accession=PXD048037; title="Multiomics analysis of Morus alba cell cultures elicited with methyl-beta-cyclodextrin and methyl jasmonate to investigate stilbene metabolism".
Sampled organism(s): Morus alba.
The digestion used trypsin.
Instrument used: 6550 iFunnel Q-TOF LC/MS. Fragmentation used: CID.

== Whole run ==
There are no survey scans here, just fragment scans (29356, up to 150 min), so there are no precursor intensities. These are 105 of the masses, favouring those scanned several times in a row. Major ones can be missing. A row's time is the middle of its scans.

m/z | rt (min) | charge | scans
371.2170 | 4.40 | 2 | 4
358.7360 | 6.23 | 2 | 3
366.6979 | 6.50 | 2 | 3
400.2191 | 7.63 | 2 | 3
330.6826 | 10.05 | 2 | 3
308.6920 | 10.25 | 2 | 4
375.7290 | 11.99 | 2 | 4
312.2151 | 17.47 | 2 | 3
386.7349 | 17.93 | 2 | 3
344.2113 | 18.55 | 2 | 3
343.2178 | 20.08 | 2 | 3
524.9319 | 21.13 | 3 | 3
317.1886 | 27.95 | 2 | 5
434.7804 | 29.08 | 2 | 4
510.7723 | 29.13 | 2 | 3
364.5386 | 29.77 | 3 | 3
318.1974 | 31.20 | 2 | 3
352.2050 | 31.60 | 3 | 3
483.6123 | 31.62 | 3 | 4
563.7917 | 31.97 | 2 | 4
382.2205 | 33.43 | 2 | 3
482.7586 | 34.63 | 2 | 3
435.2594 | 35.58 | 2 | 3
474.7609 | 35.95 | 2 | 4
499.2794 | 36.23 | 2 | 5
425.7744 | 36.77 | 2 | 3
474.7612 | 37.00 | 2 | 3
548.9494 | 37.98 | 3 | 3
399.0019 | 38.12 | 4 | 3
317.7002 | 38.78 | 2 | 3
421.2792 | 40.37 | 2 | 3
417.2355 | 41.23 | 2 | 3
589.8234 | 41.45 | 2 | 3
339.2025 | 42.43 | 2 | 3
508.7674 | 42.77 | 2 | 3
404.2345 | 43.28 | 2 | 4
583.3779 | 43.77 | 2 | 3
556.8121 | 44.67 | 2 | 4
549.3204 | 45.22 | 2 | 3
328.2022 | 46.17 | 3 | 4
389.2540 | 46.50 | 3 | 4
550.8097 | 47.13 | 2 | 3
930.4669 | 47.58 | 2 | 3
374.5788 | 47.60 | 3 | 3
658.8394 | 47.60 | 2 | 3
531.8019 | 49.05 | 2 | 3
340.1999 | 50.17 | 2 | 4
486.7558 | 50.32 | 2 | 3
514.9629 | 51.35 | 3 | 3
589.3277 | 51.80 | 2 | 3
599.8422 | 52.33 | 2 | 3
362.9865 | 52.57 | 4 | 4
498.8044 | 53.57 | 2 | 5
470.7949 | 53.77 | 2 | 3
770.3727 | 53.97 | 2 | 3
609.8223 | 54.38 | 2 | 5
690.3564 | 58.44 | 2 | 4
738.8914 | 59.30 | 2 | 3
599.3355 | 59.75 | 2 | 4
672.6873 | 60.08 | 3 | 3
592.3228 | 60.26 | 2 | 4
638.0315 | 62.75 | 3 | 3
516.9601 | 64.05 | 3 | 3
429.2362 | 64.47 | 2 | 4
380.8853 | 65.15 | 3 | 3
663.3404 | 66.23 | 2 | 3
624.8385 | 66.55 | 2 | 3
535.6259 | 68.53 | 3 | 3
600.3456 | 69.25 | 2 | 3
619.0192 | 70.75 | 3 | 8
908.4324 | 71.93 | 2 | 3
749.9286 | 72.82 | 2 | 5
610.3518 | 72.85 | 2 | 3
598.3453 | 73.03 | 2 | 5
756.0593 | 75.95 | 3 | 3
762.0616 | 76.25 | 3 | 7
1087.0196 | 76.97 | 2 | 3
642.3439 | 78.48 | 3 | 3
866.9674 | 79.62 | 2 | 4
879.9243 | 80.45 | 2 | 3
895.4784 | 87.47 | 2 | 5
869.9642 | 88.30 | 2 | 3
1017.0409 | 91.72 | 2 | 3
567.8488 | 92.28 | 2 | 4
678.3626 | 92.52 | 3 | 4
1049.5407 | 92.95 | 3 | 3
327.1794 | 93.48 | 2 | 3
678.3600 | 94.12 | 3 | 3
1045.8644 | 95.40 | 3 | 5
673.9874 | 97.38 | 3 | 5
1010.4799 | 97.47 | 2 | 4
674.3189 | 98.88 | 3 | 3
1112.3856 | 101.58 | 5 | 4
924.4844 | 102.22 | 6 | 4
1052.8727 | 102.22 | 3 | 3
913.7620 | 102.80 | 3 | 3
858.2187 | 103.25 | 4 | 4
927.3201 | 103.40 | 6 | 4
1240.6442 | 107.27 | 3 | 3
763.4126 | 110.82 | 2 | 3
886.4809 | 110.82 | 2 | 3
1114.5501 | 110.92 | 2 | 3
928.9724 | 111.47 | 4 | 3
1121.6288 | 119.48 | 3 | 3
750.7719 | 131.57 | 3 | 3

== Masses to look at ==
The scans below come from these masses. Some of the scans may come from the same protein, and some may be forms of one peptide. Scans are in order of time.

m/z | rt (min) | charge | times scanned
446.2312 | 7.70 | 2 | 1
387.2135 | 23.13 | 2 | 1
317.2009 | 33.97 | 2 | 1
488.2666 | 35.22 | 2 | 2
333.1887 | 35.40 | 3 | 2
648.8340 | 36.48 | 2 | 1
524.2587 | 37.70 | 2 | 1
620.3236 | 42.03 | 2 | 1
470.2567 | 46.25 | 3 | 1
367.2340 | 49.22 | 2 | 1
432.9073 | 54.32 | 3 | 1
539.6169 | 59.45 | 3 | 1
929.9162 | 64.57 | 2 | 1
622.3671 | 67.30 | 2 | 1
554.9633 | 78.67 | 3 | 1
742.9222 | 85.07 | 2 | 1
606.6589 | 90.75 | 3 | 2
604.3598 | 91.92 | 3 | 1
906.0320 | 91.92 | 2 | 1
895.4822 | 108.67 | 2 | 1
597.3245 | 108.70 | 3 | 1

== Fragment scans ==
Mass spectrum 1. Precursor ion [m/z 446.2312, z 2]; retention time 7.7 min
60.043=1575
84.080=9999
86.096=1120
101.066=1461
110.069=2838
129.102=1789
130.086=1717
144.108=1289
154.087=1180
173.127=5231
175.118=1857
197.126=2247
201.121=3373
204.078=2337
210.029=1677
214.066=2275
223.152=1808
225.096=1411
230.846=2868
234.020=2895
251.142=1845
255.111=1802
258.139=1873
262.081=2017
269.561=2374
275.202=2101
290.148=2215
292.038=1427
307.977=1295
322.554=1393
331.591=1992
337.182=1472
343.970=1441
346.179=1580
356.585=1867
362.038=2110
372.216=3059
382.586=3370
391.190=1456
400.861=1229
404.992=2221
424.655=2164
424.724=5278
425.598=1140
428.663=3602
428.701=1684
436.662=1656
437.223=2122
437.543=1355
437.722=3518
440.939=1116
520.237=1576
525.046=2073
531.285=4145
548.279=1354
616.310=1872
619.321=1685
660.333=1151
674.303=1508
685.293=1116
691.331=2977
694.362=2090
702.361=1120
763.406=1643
Peak annotations: 175.118 -> y1, 391.190 -> y3, 520.237 -> y4, 691.331 -> y5, 346.179 -> y5 2+, 201.121 -> b2, 251.142 -> b4 2+, 674.303 -> y5-NH3, 173.127 -> a2, 437.223 -> parent-H2O 2+, 437.722 -> parent-NH3 2+, 60.043 -> Imm-S, 86.096 -> Imm-L/I
Best candidate: SLK(carb)ESER
P(correct): 35%
Source protein: ATP synthase subunit d, mitochondrial (L484_014126, W9SNX9, Morus notabilis), if the peptide is right

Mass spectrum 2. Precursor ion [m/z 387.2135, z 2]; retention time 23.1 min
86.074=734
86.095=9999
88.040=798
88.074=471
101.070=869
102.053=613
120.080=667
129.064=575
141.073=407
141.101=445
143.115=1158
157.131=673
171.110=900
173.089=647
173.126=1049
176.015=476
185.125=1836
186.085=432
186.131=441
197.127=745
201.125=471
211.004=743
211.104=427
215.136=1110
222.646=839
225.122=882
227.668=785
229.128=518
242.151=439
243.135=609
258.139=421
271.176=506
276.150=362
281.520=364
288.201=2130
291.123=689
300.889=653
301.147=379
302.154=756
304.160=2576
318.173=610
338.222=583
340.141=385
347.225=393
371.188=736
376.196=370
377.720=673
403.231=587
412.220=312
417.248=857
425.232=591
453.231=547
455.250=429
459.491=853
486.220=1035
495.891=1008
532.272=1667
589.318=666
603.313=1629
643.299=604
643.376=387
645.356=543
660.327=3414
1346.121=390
Peak annotations: 288.201 -> y2, 403.231 -> y3, 532.272 -> y4, 603.313 -> y5, 302.154 -> y5 2+, 660.327 -> y6, 171.110 -> b2, 242.151 -> b3, 371.188 -> b4, 486.220 -> b5, 271.176 -> y2-NH3, 643.299 -> y6-NH3, 86.095 -> Imm-L/I, 88.040 -> Imm-D
Best candidate: LGAEDLR
P(correct): 95%
Source protein: Sperm-associated antigen 1 (L484_005244, W9SRT8, Morus notabilis)

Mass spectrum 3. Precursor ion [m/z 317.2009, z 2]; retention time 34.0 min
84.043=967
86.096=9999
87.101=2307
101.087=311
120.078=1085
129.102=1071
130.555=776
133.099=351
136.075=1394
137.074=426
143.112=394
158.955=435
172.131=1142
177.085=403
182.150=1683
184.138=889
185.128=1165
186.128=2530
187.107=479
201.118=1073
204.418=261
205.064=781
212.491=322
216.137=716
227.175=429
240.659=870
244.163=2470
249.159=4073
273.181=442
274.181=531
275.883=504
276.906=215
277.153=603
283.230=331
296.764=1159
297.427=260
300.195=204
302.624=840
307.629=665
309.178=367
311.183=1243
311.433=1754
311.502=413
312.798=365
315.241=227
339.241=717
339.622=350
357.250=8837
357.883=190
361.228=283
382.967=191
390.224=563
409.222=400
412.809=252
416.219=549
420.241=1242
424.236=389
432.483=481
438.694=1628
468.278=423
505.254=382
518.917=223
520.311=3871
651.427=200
Peak annotations: -
Best candidate: not identified

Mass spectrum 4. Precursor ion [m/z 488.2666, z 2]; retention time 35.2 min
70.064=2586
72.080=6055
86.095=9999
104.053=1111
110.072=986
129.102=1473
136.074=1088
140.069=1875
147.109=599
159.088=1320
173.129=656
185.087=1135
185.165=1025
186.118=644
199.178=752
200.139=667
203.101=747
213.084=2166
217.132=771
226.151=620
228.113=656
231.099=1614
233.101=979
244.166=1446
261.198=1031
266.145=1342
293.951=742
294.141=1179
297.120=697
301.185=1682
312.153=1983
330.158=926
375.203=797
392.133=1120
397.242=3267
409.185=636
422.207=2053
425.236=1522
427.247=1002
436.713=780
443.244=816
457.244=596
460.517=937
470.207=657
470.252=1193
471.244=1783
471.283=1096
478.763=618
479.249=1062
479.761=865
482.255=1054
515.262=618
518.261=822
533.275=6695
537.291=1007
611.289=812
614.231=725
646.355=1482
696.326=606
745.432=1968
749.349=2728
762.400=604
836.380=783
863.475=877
Peak annotations: 244.166 -> y2, 375.203 -> y3, 533.275 -> y5, 646.355 -> y6, 745.432 -> y7, 231.099 -> b2, 443.244 -> b4, 129.102 -> y1-H2O, 515.262 -> y5-H2O, 213.084 -> b2-H2O, 312.153 -> b3-H2O, 425.236 -> b4-H2O, 482.255 -> b5-H2O, 203.101 -> a2, 479.249 -> parent-H2O 2+, 70.064 -> Imm-P, 72.080 -> Imm-V, 86.095 -> Imm-L/I, 104.053 -> Imm-M
Best candidate: ETVIGTMPK
P(correct): 90%
Source protein: Thioredoxin M3 (L484_027517, W9RYA9, Morus notabilis)

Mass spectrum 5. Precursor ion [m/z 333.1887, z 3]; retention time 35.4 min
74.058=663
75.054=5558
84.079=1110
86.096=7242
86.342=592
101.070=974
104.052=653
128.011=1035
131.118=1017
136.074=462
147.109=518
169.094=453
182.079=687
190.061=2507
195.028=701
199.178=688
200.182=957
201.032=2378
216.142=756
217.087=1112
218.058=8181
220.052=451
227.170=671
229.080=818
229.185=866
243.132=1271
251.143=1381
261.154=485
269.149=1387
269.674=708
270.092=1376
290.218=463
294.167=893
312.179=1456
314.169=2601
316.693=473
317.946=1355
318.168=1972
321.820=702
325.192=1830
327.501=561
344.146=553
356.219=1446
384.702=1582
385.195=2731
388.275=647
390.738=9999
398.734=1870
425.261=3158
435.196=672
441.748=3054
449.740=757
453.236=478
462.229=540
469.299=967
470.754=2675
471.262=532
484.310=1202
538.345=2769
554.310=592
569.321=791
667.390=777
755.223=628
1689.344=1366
Peak annotations: -
Best candidate: none found

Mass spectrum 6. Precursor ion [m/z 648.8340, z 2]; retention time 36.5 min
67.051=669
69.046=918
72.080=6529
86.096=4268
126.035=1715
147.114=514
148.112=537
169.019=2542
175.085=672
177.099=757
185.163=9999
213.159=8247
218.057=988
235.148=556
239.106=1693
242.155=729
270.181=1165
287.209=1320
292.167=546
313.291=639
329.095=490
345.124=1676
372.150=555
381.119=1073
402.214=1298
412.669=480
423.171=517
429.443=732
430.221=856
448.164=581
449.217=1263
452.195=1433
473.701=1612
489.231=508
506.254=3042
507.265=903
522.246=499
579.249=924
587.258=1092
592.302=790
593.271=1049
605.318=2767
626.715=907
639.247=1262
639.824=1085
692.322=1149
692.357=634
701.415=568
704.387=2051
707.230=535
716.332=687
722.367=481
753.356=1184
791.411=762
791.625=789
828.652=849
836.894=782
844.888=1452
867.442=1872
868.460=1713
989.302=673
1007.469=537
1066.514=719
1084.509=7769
Peak annotations: 147.114 -> y1, 506.254 -> y6, 605.318 -> y7, 704.387 -> y8, 867.442 -> y9, 1084.509 -> y11, 592.302 -> y12 2+, 213.159 -> b2, 270.181 -> b3, 593.271 -> b5, 692.357 -> b6, 791.411 -> b7, 489.231 -> y6-NH3, 1066.514 -> y11-H2O, 185.163 -> a2, 639.824 -> parent-H2O 2+, 218.057 -> int. GC(cam), 381.119 -> int. GC(cam)Y, 423.171 -> int. C(cam)YV, 72.080 -> Imm-V, 86.096 -> Imm-L/I
Best candidate: LVGC(cam)YVVGSAGSK
P(correct): 99%
Source protein: NADP-dependent alkenal double bond reductase P2 (L484_020363, W9RN78, Morus notabilis)

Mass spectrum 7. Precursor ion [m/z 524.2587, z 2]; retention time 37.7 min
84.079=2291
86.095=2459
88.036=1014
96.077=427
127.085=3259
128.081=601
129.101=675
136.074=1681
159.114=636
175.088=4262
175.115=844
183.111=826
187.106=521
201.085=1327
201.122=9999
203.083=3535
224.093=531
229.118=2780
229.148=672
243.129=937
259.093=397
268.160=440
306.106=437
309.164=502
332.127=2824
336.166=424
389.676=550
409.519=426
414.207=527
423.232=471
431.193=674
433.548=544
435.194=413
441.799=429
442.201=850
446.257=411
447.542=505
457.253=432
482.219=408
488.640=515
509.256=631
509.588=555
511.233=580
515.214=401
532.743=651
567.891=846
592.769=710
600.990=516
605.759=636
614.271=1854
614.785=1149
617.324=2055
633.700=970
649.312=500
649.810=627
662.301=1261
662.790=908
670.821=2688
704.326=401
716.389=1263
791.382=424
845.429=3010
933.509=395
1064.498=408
Peak annotations: 617.324 -> y5, 309.164 -> y5 2+, 716.389 -> y6, 845.429 -> y7, 203.083 -> b2, 332.127 -> b3, 431.193 -> b4, 175.088 -> a2, 86.095 -> Imm-L/I
Best candidate: AMEVAEELR
P(correct): 90%
Source protein: Heterodimeric geranylgeranyl pyrophosphate synthase small subunit (L484_001146, W9RIP4, Morus notabilis)

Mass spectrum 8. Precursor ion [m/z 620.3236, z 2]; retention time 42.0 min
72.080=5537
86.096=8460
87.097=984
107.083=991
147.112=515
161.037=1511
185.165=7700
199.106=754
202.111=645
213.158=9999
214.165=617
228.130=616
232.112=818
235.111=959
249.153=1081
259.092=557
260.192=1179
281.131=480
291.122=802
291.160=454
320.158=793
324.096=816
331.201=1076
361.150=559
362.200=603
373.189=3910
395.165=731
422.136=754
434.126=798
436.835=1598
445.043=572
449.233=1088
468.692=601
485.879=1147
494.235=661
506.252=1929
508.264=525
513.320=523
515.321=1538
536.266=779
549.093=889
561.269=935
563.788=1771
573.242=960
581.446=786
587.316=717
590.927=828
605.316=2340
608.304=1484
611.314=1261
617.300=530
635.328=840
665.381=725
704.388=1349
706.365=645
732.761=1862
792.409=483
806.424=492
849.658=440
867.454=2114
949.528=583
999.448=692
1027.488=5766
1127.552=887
Compared with scan 6, this peptide measures about 57.02 Da lighter. Recurring here: scan 6's b2, y1, y6, y7, y8 and y9. Moved by the same mass, divided by the ion's charge: scan 6's b6 to 635.328, y11 to 1027.488, y12 2+ to 563.788.
Peak annotations: 147.112 -> y1, 291.160 -> y3, 362.200 -> y4, 449.233 -> y5, 506.252 -> y6, 605.316 -> y7, 704.388 -> y8, 867.454 -> y9, 1027.488 -> y11, 563.788 -> y12 2+, 213.158 -> b2, 373.189 -> b4, 635.328 -> b6, 587.316 -> y7-H2O, 617.300 -> b6-H2O, 185.165 -> a2, 611.314 -> parent-H2O 2+, 161.037 -> int. GC, 72.080 -> Imm-V, 86.096 -> Imm-L/I, 87.097 -> Imm-L/I isotope
Best candidate: LVGCYVVGSAGSK
P(correct): 99%
Source protein: NADP-dependent alkenal double bond reductase P2 (L484_020363, W9RN78, Morus notabilis)

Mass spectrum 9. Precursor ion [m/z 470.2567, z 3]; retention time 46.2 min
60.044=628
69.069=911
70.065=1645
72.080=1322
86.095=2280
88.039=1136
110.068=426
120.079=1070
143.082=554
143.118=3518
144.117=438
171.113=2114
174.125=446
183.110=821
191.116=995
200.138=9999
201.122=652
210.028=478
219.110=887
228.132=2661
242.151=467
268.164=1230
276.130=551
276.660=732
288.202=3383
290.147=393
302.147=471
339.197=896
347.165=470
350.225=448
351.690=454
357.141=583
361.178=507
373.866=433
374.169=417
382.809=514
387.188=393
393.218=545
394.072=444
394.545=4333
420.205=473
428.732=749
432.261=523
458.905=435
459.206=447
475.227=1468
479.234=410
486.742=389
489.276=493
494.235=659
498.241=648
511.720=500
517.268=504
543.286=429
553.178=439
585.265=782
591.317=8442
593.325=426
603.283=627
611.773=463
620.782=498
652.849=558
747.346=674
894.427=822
Peak annotations: 288.202 -> y2, 393.218 -> y6 2+, 428.732 -> y7 2+, 591.317 -> y10 2+, 394.545 -> y10 3+, 228.132 -> b2, 200.138 -> a2, 70.065 -> Imm-P, 86.095 -> Imm-L/I, 88.039 -> Imm-D
Best candidate: NLPLDARPEDLR
P(correct): 90%
Source protein: Serine/arginine-rich splicing factor 12 (L484_011280, W9RSB6, Morus notabilis)

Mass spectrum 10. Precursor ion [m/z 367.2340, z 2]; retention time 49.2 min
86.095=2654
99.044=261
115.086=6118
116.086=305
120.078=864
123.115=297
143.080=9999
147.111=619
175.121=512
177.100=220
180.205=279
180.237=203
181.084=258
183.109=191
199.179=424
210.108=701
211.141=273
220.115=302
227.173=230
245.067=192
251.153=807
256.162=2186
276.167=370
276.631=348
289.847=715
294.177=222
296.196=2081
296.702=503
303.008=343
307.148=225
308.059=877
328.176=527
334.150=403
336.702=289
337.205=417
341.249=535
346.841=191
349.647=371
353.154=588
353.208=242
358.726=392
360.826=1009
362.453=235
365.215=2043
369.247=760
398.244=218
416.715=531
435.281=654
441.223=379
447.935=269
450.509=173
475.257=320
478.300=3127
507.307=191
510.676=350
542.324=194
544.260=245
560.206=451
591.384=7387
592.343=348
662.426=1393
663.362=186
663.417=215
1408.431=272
Peak annotations: 147.111 -> y1, 294.177 -> y2, 365.215 -> y3, 478.300 -> y4, 591.384 -> y5, 296.196 -> y5 2+, 662.426 -> y6, 143.080 -> b2, 256.162 -> b3, 369.247 -> b4, 276.167 -> y2-H2O, 115.086 -> a2, 358.726 -> parent-NH3 2+, 199.179 -> int. LL-CO, 227.173 -> int. LL, 86.095 -> Imm-L/I, 120.078 -> Imm-F
Best candidate: AALLAFK
P(correct): 99%
Source protein: DNA-damage-repair/toleration protein (L484_007962, W9R010, Morus notabilis)

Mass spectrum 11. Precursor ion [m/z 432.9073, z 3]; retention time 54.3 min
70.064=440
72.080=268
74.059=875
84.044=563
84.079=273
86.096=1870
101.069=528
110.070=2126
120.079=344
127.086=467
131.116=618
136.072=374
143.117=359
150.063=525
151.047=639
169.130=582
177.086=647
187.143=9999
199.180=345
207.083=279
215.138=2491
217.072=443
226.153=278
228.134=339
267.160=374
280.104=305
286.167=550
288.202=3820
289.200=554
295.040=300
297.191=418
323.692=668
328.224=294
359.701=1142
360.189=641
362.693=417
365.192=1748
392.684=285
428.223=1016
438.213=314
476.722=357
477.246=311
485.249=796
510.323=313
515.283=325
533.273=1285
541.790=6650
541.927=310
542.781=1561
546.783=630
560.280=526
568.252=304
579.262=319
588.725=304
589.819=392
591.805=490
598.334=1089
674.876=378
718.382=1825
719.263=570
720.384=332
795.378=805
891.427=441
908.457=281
Peak annotations: 288.202 -> y2, 718.382 -> y6, 359.701 -> y6 2+, 428.223 -> y7 2+, 485.249 -> y8 2+, 541.790 -> y9 2+, 598.334 -> y10 2+, 215.138 -> b2, 328.224 -> b3, 533.273 -> y4-NH3, 589.819 -> y10-NH3 2+, 74.059 -> a1, 187.143 -> a2, 228.134 -> int. LN, 365.192 -> int. LNH, 70.064 -> Imm-P, 86.096 -> Imm-L/I, 110.070 -> Imm-H, 120.079 -> Imm-F
Best candidate: TLLNHPAFDLR
P(correct): 99%
Source protein: Aminopeptidase N (L484_024255, W9QHB9, Morus notabilis)

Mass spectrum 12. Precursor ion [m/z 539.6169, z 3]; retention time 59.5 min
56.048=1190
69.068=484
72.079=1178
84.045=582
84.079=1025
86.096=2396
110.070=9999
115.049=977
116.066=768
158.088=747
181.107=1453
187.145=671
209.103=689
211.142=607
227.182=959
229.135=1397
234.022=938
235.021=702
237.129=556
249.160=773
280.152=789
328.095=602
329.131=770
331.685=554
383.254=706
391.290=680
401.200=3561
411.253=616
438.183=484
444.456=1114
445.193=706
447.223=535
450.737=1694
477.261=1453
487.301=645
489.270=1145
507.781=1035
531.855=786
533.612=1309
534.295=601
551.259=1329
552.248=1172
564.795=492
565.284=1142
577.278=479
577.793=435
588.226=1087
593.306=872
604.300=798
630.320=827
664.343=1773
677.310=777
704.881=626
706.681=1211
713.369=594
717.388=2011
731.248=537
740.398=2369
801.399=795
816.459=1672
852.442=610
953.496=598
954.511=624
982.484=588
Peak annotations: 489.270 -> y5, 604.300 -> y6, 717.388 -> y7, 816.459 -> y8, 477.261 -> y9 2+, 704.881 -> y13 2+, 740.398 -> y14 2+, 209.103 -> b2, 551.259 -> b5, 664.343 -> b6, 801.399 -> b7, 401.200 -> b7 2+, 450.737 -> b8 2+, 564.795 -> b10 2+, 593.306 -> b11 2+, 713.369 -> b14-NH3 2+, 181.107 -> a2, 533.612 -> parent-H2O 3+, 72.079 -> Imm-V, 86.096 -> Imm-L/I, 110.070 -> Imm-H
Best candidate: HADNLLHVLDGVSAR
P(correct): 90%
Source protein: DUF1421 domain-containing protein (L484_020546, W9S8S3, Morus notabilis)

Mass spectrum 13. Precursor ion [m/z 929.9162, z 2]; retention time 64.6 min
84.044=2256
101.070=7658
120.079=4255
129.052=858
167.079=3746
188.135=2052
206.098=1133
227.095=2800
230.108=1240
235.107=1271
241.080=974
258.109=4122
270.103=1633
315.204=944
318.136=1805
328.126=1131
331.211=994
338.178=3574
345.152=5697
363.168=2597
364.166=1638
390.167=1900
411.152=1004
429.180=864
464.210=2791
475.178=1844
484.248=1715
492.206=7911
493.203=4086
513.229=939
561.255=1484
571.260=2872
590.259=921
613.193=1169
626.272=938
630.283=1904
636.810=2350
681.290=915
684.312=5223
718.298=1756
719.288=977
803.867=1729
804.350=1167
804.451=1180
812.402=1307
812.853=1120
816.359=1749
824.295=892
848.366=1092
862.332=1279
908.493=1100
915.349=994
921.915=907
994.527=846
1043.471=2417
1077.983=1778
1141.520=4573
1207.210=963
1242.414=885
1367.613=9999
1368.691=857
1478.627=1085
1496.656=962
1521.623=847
Peak annotations: 338.178 -> y2, 630.283 -> y4, 816.359 -> y5, 1141.520 -> y8, 571.260 -> y8 2+, 1367.613 -> y10, 684.312 -> y10 2+, 1496.656 -> y11, 812.853 -> y12 2+, 235.107 -> b2, 363.168 -> b3, 492.206 -> b4, 718.298 -> b6, 1043.471 -> b9, 1521.623 -> b12, 1478.627 -> y11-H2O, 804.350 -> y12-NH3 2+, 345.152 -> b3-H2O, 475.178 -> b4-NH3, 464.210 -> a4, 84.044 -> Imm-E-H2O, 101.070 -> Imm-Q, 120.079 -> Imm-F
Best candidate: FSQEPEPIDWEYYR
P(correct): 99%
Source protein: ATP synthase subunit d, mitochondrial (L484_014126, W9SNX9, Morus notabilis)

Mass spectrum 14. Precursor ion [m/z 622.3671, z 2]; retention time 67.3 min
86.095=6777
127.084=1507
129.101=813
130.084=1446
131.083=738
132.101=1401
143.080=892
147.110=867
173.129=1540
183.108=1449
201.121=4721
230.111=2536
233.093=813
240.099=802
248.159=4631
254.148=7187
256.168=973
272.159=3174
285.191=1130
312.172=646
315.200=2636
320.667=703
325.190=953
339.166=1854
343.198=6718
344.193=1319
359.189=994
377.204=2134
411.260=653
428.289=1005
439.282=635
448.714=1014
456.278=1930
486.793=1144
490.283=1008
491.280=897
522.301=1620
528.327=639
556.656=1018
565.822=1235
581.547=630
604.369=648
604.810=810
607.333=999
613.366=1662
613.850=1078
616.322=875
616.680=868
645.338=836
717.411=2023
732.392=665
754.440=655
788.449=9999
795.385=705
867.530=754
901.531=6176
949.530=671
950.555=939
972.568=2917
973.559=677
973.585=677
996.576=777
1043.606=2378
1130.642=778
Peak annotations: 147.110 -> y1, 248.159 -> y2, 377.204 -> y3, 490.283 -> y4, 717.411 -> y6, 788.449 -> y7, 901.531 -> y8, 972.568 -> y9, 486.793 -> y9 2+, 1043.606 -> y10, 522.301 -> y10 2+, 1130.642 -> y11, 565.822 -> y11 2+, 201.121 -> b2, 272.159 -> b3, 343.198 -> b4, 456.278 -> b5, 754.440 -> b8, 867.530 -> b9, 996.576 -> b10, 129.101 -> y1-H2O, 130.084 -> y1-NH3, 359.189 -> y3-H2O, 254.148 -> b3-H2O, 325.190 -> b4-H2O, 173.129 -> a2, 315.200 -> a4, 613.366 -> parent-H2O 2+, 613.850 -> parent-NH3 2+, 143.080 -> int. AA, 230.111 -> int. SAA, 86.095 -> Imm-L/I
Best candidate: LSAAIANILETK
P(correct): 99%
Source protein: Macrophage migration inhibitory factor-like protein (L484_009492, W9RBD8, Morus notabilis)

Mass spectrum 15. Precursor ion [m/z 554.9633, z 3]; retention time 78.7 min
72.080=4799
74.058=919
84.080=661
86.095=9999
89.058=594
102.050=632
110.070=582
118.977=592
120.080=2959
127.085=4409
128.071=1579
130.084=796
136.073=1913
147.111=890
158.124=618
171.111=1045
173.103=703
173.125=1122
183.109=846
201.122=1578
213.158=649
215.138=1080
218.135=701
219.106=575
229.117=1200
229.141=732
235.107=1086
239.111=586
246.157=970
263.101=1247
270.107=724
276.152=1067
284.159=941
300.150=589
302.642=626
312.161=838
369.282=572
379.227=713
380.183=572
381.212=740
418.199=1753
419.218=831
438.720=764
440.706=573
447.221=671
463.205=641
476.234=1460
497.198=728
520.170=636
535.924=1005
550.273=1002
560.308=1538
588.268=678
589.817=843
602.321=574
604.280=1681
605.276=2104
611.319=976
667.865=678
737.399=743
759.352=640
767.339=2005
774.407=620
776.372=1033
Peak annotations: 147.111 -> y1, 276.152 -> y2, 476.234 -> y4, 605.276 -> y5, 776.372 -> y6, 263.101 -> b2, 447.221 -> b4, 560.308 -> b5, 774.407 -> b7, 130.084 -> y1-NH3, 759.352 -> y6-NH3, 380.183 -> y6-NH3 2+, 235.107 -> a2, 201.122 -> int. DL-CO, 213.158 -> int. LV, 229.117 -> int. DL, 72.080 -> Imm-V, 84.080 -> Imm-K-NH3, 86.095 -> Imm-L/I, 120.080 -> Imm-F
Best candidate: FDALLVDLK(carb)EAEEK
P(correct): 90%
Source protein: ATP synthase subunit d, mitochondrial (L484_014126, W9SNX9, Morus notabilis)

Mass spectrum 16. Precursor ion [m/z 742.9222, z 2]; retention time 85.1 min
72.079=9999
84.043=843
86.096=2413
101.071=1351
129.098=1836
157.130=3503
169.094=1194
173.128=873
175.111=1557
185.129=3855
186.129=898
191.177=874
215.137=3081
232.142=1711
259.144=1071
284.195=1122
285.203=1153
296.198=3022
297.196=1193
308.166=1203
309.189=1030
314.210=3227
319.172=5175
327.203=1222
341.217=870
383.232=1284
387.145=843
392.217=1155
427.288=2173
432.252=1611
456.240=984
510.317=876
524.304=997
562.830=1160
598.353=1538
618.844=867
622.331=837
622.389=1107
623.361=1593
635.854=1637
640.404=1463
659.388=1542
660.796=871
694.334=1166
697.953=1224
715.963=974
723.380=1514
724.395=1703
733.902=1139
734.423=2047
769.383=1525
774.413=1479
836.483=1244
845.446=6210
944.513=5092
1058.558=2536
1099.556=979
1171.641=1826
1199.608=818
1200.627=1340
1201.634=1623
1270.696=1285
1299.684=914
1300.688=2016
Peak annotations: 232.142 -> y2, 319.172 -> y3, 432.252 -> y4, 659.388 -> y6, 774.413 -> y7, 845.446 -> y8, 944.513 -> y9, 1058.558 -> y10, 1171.641 -> y11, 1270.696 -> y12, 635.854 -> y12 2+, 215.137 -> b2, 314.210 -> b3, 427.288 -> b4, 640.404 -> b6, 296.198 -> b3-H2O, 524.304 -> b5-NH3, 622.389 -> b6-H2O, 734.423 -> parent-NH3 2+, 327.203 -> int. VLN, 341.217 -> int. NLI, 72.079 -> Imm-V, 86.096 -> Imm-L/I
Best candidate: LTVLNVADNLISGR
P(correct): 99%
Source protein: DNA-damage-repair/toleration protein (L484_007962, W9R010, Morus notabilis)

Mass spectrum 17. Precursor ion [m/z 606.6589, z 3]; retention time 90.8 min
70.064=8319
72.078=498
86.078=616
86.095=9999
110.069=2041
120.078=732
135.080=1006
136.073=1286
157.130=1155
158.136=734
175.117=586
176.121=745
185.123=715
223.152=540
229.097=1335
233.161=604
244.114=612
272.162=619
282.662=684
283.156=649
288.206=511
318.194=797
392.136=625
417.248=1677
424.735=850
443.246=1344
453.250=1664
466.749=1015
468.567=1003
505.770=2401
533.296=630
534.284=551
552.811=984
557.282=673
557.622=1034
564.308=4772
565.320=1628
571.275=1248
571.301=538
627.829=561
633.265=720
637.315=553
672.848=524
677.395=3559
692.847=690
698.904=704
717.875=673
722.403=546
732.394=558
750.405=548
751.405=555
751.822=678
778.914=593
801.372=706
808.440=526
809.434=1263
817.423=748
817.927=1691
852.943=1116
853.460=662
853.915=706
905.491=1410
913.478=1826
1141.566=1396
Peak annotations: 175.117 -> y1, 288.206 -> y2, 417.248 -> y3, 564.308 -> y4, 282.662 -> y4 2+, 677.395 -> y5, 808.440 -> y6, 905.491 -> y7, 453.250 -> y7 2+, 817.423 -> y13 2+, 852.943 -> y14 2+, 272.162 -> b3, 318.194 -> b6 2+, 750.405 -> b7, 913.478 -> b8, 505.770 -> b9 2+, 1141.566 -> b10, 627.829 -> b11 2+, 732.394 -> b7-H2O, 157.130 -> a2, 70.064 -> Imm-P, 86.095 -> Imm-L/I, 110.069 -> Imm-H, 120.078 -> Imm-F, 136.073 -> Imm-Y
Best candidate: LASLHIDYPMLFELR
P(correct): 99%
Source protein: Ubiquitin fusion degradation protein 1-like protein (L484_004482, W9QMV4, Morus notabilis)

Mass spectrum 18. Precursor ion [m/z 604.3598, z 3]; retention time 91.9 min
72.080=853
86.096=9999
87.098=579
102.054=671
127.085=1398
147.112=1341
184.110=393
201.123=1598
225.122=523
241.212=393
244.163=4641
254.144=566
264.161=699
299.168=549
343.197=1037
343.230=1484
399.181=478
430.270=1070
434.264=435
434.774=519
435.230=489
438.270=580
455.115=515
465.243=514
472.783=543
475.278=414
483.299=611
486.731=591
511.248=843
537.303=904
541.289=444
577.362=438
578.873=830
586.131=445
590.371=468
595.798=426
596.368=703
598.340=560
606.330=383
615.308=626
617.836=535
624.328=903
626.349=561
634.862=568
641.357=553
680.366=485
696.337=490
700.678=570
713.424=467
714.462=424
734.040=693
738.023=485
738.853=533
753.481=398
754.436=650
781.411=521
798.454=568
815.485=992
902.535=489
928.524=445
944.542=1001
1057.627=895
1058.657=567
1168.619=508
Against scan 14, the neutral mass is about 567.34 Da heavier. The peaks in common include scan 14's b2, b4, b8 and y1. Moved by the same mass: that scan's y2 to 815.485 (y7 here), y3 to 944.542 (y8 here), y4 to 1057.627 (y9 here).
Peak annotations: 147.112 -> y1, 244.163 -> y2, 343.230 -> y3, 430.270 -> y4, 714.462 -> y6, 815.485 -> y7, 944.542 -> y8, 472.783 -> y8 2+, 1057.627 -> y9, 201.123 -> b2, 343.197 -> b4, 641.357 -> b7, 754.436 -> b8, 634.862 -> b12 2+, 438.270 -> b5-H2O, 624.328 -> b7-NH3, 626.349 -> b12-NH3 2+, 299.168 -> int. IAN, 72.080 -> Imm-V, 86.096 -> Imm-L/I, 102.054 -> Imm-E, 87.098 -> Imm-L/I isotope
Best candidate: LSAAIANILETK(carb)LSVPK
P(correct): 90%
Source protein: Macrophage migration inhibitory factor-like protein (L484_009492, W9RBD8, Morus notabilis)

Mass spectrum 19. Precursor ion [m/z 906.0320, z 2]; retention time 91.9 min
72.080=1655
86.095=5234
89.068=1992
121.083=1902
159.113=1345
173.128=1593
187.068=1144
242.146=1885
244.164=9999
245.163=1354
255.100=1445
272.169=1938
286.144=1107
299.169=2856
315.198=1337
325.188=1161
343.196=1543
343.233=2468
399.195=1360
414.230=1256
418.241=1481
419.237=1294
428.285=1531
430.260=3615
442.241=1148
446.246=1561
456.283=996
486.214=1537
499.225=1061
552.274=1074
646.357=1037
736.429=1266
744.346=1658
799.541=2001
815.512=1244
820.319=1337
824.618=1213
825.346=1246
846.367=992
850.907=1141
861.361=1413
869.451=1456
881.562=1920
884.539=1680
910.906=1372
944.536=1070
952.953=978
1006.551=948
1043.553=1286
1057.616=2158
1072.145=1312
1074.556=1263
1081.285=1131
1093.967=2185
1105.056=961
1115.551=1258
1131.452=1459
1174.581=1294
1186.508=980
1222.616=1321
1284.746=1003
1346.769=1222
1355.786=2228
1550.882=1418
Same neutral mass as scan 18, at another charge and at about the same time. Shared peaks include that scan's b4, y2, y3, y4, y8 and y9.
Peak annotations: 244.164 -> y2, 343.233 -> y3, 430.260 -> y4, 944.536 -> y8, 1057.616 -> y9, 1284.746 -> y11, 1355.786 -> y12, 343.196 -> b4, 456.283 -> b5, 325.188 -> b4-H2O, 736.429 -> b8-H2O, 1550.882 -> b15-NH3, 173.128 -> a2, 428.285 -> a5, 299.169 -> int. IAN, 72.080 -> Imm-V, 86.095 -> Imm-L/I
Best candidate: LSAAIANILETK(carb)LSVPK
P(correct): 90%
Source protein: Macrophage migration inhibitory factor-like protein (L484_009492, W9RBD8, Morus notabilis)

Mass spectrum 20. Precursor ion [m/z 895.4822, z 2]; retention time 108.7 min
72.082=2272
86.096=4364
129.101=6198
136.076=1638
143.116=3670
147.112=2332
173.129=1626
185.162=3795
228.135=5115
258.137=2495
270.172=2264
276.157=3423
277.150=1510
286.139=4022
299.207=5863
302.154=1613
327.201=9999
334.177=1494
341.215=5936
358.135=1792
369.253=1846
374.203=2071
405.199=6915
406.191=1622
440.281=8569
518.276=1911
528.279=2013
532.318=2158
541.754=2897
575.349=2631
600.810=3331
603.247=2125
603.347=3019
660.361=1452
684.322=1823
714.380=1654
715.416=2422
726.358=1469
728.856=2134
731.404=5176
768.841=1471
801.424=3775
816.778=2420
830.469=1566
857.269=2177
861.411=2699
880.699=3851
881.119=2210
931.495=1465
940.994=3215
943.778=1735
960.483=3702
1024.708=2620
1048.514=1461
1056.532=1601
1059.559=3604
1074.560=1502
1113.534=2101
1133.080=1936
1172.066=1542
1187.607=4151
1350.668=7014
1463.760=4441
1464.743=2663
Peak annotations: 147.112 -> y1, 276.157 -> y2, 405.199 -> y3, 518.276 -> y4, 861.411 -> y7, 960.483 -> y8, 1059.559 -> y9, 1187.607 -> y10, 1350.668 -> y11, 1463.760 -> y12, 228.135 -> b3, 327.201 -> b4, 440.281 -> b5, 603.347 -> b6, 731.404 -> b7, 830.469 -> b8, 129.101 -> y1-H2O, 801.424 -> y14-H2O 2+, 714.380 -> b7-NH3, 143.116 -> a2, 299.207 -> a4, 575.349 -> a6, 277.150 -> int. LY, 72.082 -> Imm-V, 86.096 -> Imm-L/I, 136.076 -> Imm-Y
Best candidate: AVGVLYQVVDDILEEK
P(correct): 99%
Source protein: Heterodimeric geranylgeranyl pyrophosphate synthase small subunit (L484_001146, W9RIP4, Morus notabilis)

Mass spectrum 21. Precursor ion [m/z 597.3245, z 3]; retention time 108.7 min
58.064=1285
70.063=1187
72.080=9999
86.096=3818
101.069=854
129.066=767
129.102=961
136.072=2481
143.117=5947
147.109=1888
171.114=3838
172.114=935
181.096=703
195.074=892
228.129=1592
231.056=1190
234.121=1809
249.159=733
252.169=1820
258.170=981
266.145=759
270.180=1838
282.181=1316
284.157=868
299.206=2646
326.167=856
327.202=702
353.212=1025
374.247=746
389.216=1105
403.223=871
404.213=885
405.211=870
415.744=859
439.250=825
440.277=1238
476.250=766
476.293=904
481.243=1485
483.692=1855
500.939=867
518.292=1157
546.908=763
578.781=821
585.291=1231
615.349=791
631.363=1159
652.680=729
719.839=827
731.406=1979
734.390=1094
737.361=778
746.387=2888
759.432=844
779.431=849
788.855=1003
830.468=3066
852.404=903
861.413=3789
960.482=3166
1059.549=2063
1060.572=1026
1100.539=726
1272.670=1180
The same neutral mass as scan 20, at another charge and at about the same time. The peaks in common include that scan's b4, b5, b7, b8, y1, y7, y8 and y9.
Peak annotations: 147.109 -> y1, 631.363 -> y5, 746.387 -> y6, 861.413 -> y7, 960.482 -> y8, 1059.549 -> y9, 171.114 -> b2, 228.129 -> b3, 327.202 -> b4, 440.277 -> b5, 731.406 -> b7, 830.468 -> b8, 1272.670 -> b12, 129.102 -> y1-H2O, 143.117 -> a2, 299.206 -> a4, 270.180 -> int. GVL, 405.211 -> int. LYQ, 72.080 -> Imm-V, 86.096 -> Imm-L/I, 101.069 -> Imm-Q, 136.072 -> Imm-Y
Best candidate: AVGVLYQVVDDILEEK
P(correct): 99%
Source protein: Heterodimeric geranylgeranyl pyrophosphate synthase small subunit (L484_001146, W9RIP4, Morus notabilis)

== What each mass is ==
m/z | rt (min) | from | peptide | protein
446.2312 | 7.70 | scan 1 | SLK(carb)ESER (only a guess) | ATP synthase subunit d, mitochondrial (W9SNX9), if the peptide is right
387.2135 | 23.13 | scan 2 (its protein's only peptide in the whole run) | LGAEDLR | Sperm-associated antigen 1 (W9SRT8) (rests on one peptide)
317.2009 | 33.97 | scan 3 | not assigned | -
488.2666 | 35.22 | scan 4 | ETVIGTMPK | Thioredoxin M3 (W9RYA9)
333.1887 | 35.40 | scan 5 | not assigned | -
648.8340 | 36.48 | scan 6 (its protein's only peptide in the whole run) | LVGC(cam)YVVGSAGSK | NADP-dependent alkenal double bond reductase P2 (W9RN78) (rests on one peptide)
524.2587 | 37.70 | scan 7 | AMEVAEELR | Heterodimeric geranylgeranyl pyrophosphate synthase small subunit (W9RIP4)
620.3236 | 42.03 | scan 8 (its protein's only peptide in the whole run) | LVGCYVVGSAGSK | NADP-dependent alkenal double bond reductase P2 (W9RN78) (rests on one peptide)
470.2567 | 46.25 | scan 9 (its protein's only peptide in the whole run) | NLPLDARPEDLR | Serine/arginine-rich splicing factor 12 (W9RSB6) (rests on one peptide)
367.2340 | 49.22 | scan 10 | AALLAFK | DNA-damage-repair/toleration protein (W9R010)
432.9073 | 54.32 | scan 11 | TLLNHPAFDLR | Aminopeptidase N (W9QHB9)
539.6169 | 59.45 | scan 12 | HADNLLHVLDGVSAR | DUF1421 domain-containing protein (W9S8S3)
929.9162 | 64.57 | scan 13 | FSQEPEPIDWEYYR | ATP synthase subunit d, mitochondrial (W9SNX9)
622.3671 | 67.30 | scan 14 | LSAAIANILETK | Macrophage migration inhibitory factor-like protein (W9RBD8)
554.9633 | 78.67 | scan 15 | FDALLVDLK(carb)EAEEK | ATP synthase subunit d, mitochondrial (W9SNX9)
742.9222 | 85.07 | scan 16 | LTVLNVADNLISGR | DNA-damage-repair/toleration protein (W9R010)
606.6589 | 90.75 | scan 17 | LASLHIDYPMLFELR | Ubiquitin fusion degradation protein 1-like protein (W9QMV4)
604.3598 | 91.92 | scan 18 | LSAAIANILETK(carb)LSVPK | Macrophage migration inhibitory factor-like protein (W9RBD8)
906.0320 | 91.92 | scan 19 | LSAAIANILETK(carb)LSVPK | Macrophage migration inhibitory factor-like protein (W9RBD8)
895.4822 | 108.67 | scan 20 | AVGVLYQVVDDILEEK | Heterodimeric geranylgeranyl pyrophosphate synthase small subunit (W9RIP4)
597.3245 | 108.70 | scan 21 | AVGVLYQVVDDILEEK | Heterodimeric geranylgeranyl pyrophosphate synthase small subunit (W9RIP4)

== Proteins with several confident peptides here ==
- Scans 7, 20 and 21: 2 peptides of Heterodimeric geranylgeranyl pyrophosphate synthase small subunit (L484_001146, W9RIP4, Morus notabilis). These scans cover residues 247-262 and 290-298 of its 338 residues.
- Scans 10 and 16: 2 peptides of DNA-damage-repair/toleration protein (L484_007962, W9R010, Morus notabilis). These scans cover residues 31-37 and 158-171 of its 367 residues.
- Scans 13 and 15: 2 peptides of ATP synthase subunit d, mitochondrial (L484_014126, W9SNX9, Morus notabilis). These scans cover residues 55-68 and 103-116 of its 168 residues. Scan 1 may belong here too.
- Scans 14, 18 and 19: 2 peptides of Macrophage migration inhibitory factor-like protein (L484_009492, W9RBD8, Morus notabilis). These scans cover residues 38-54 of its 82 residues.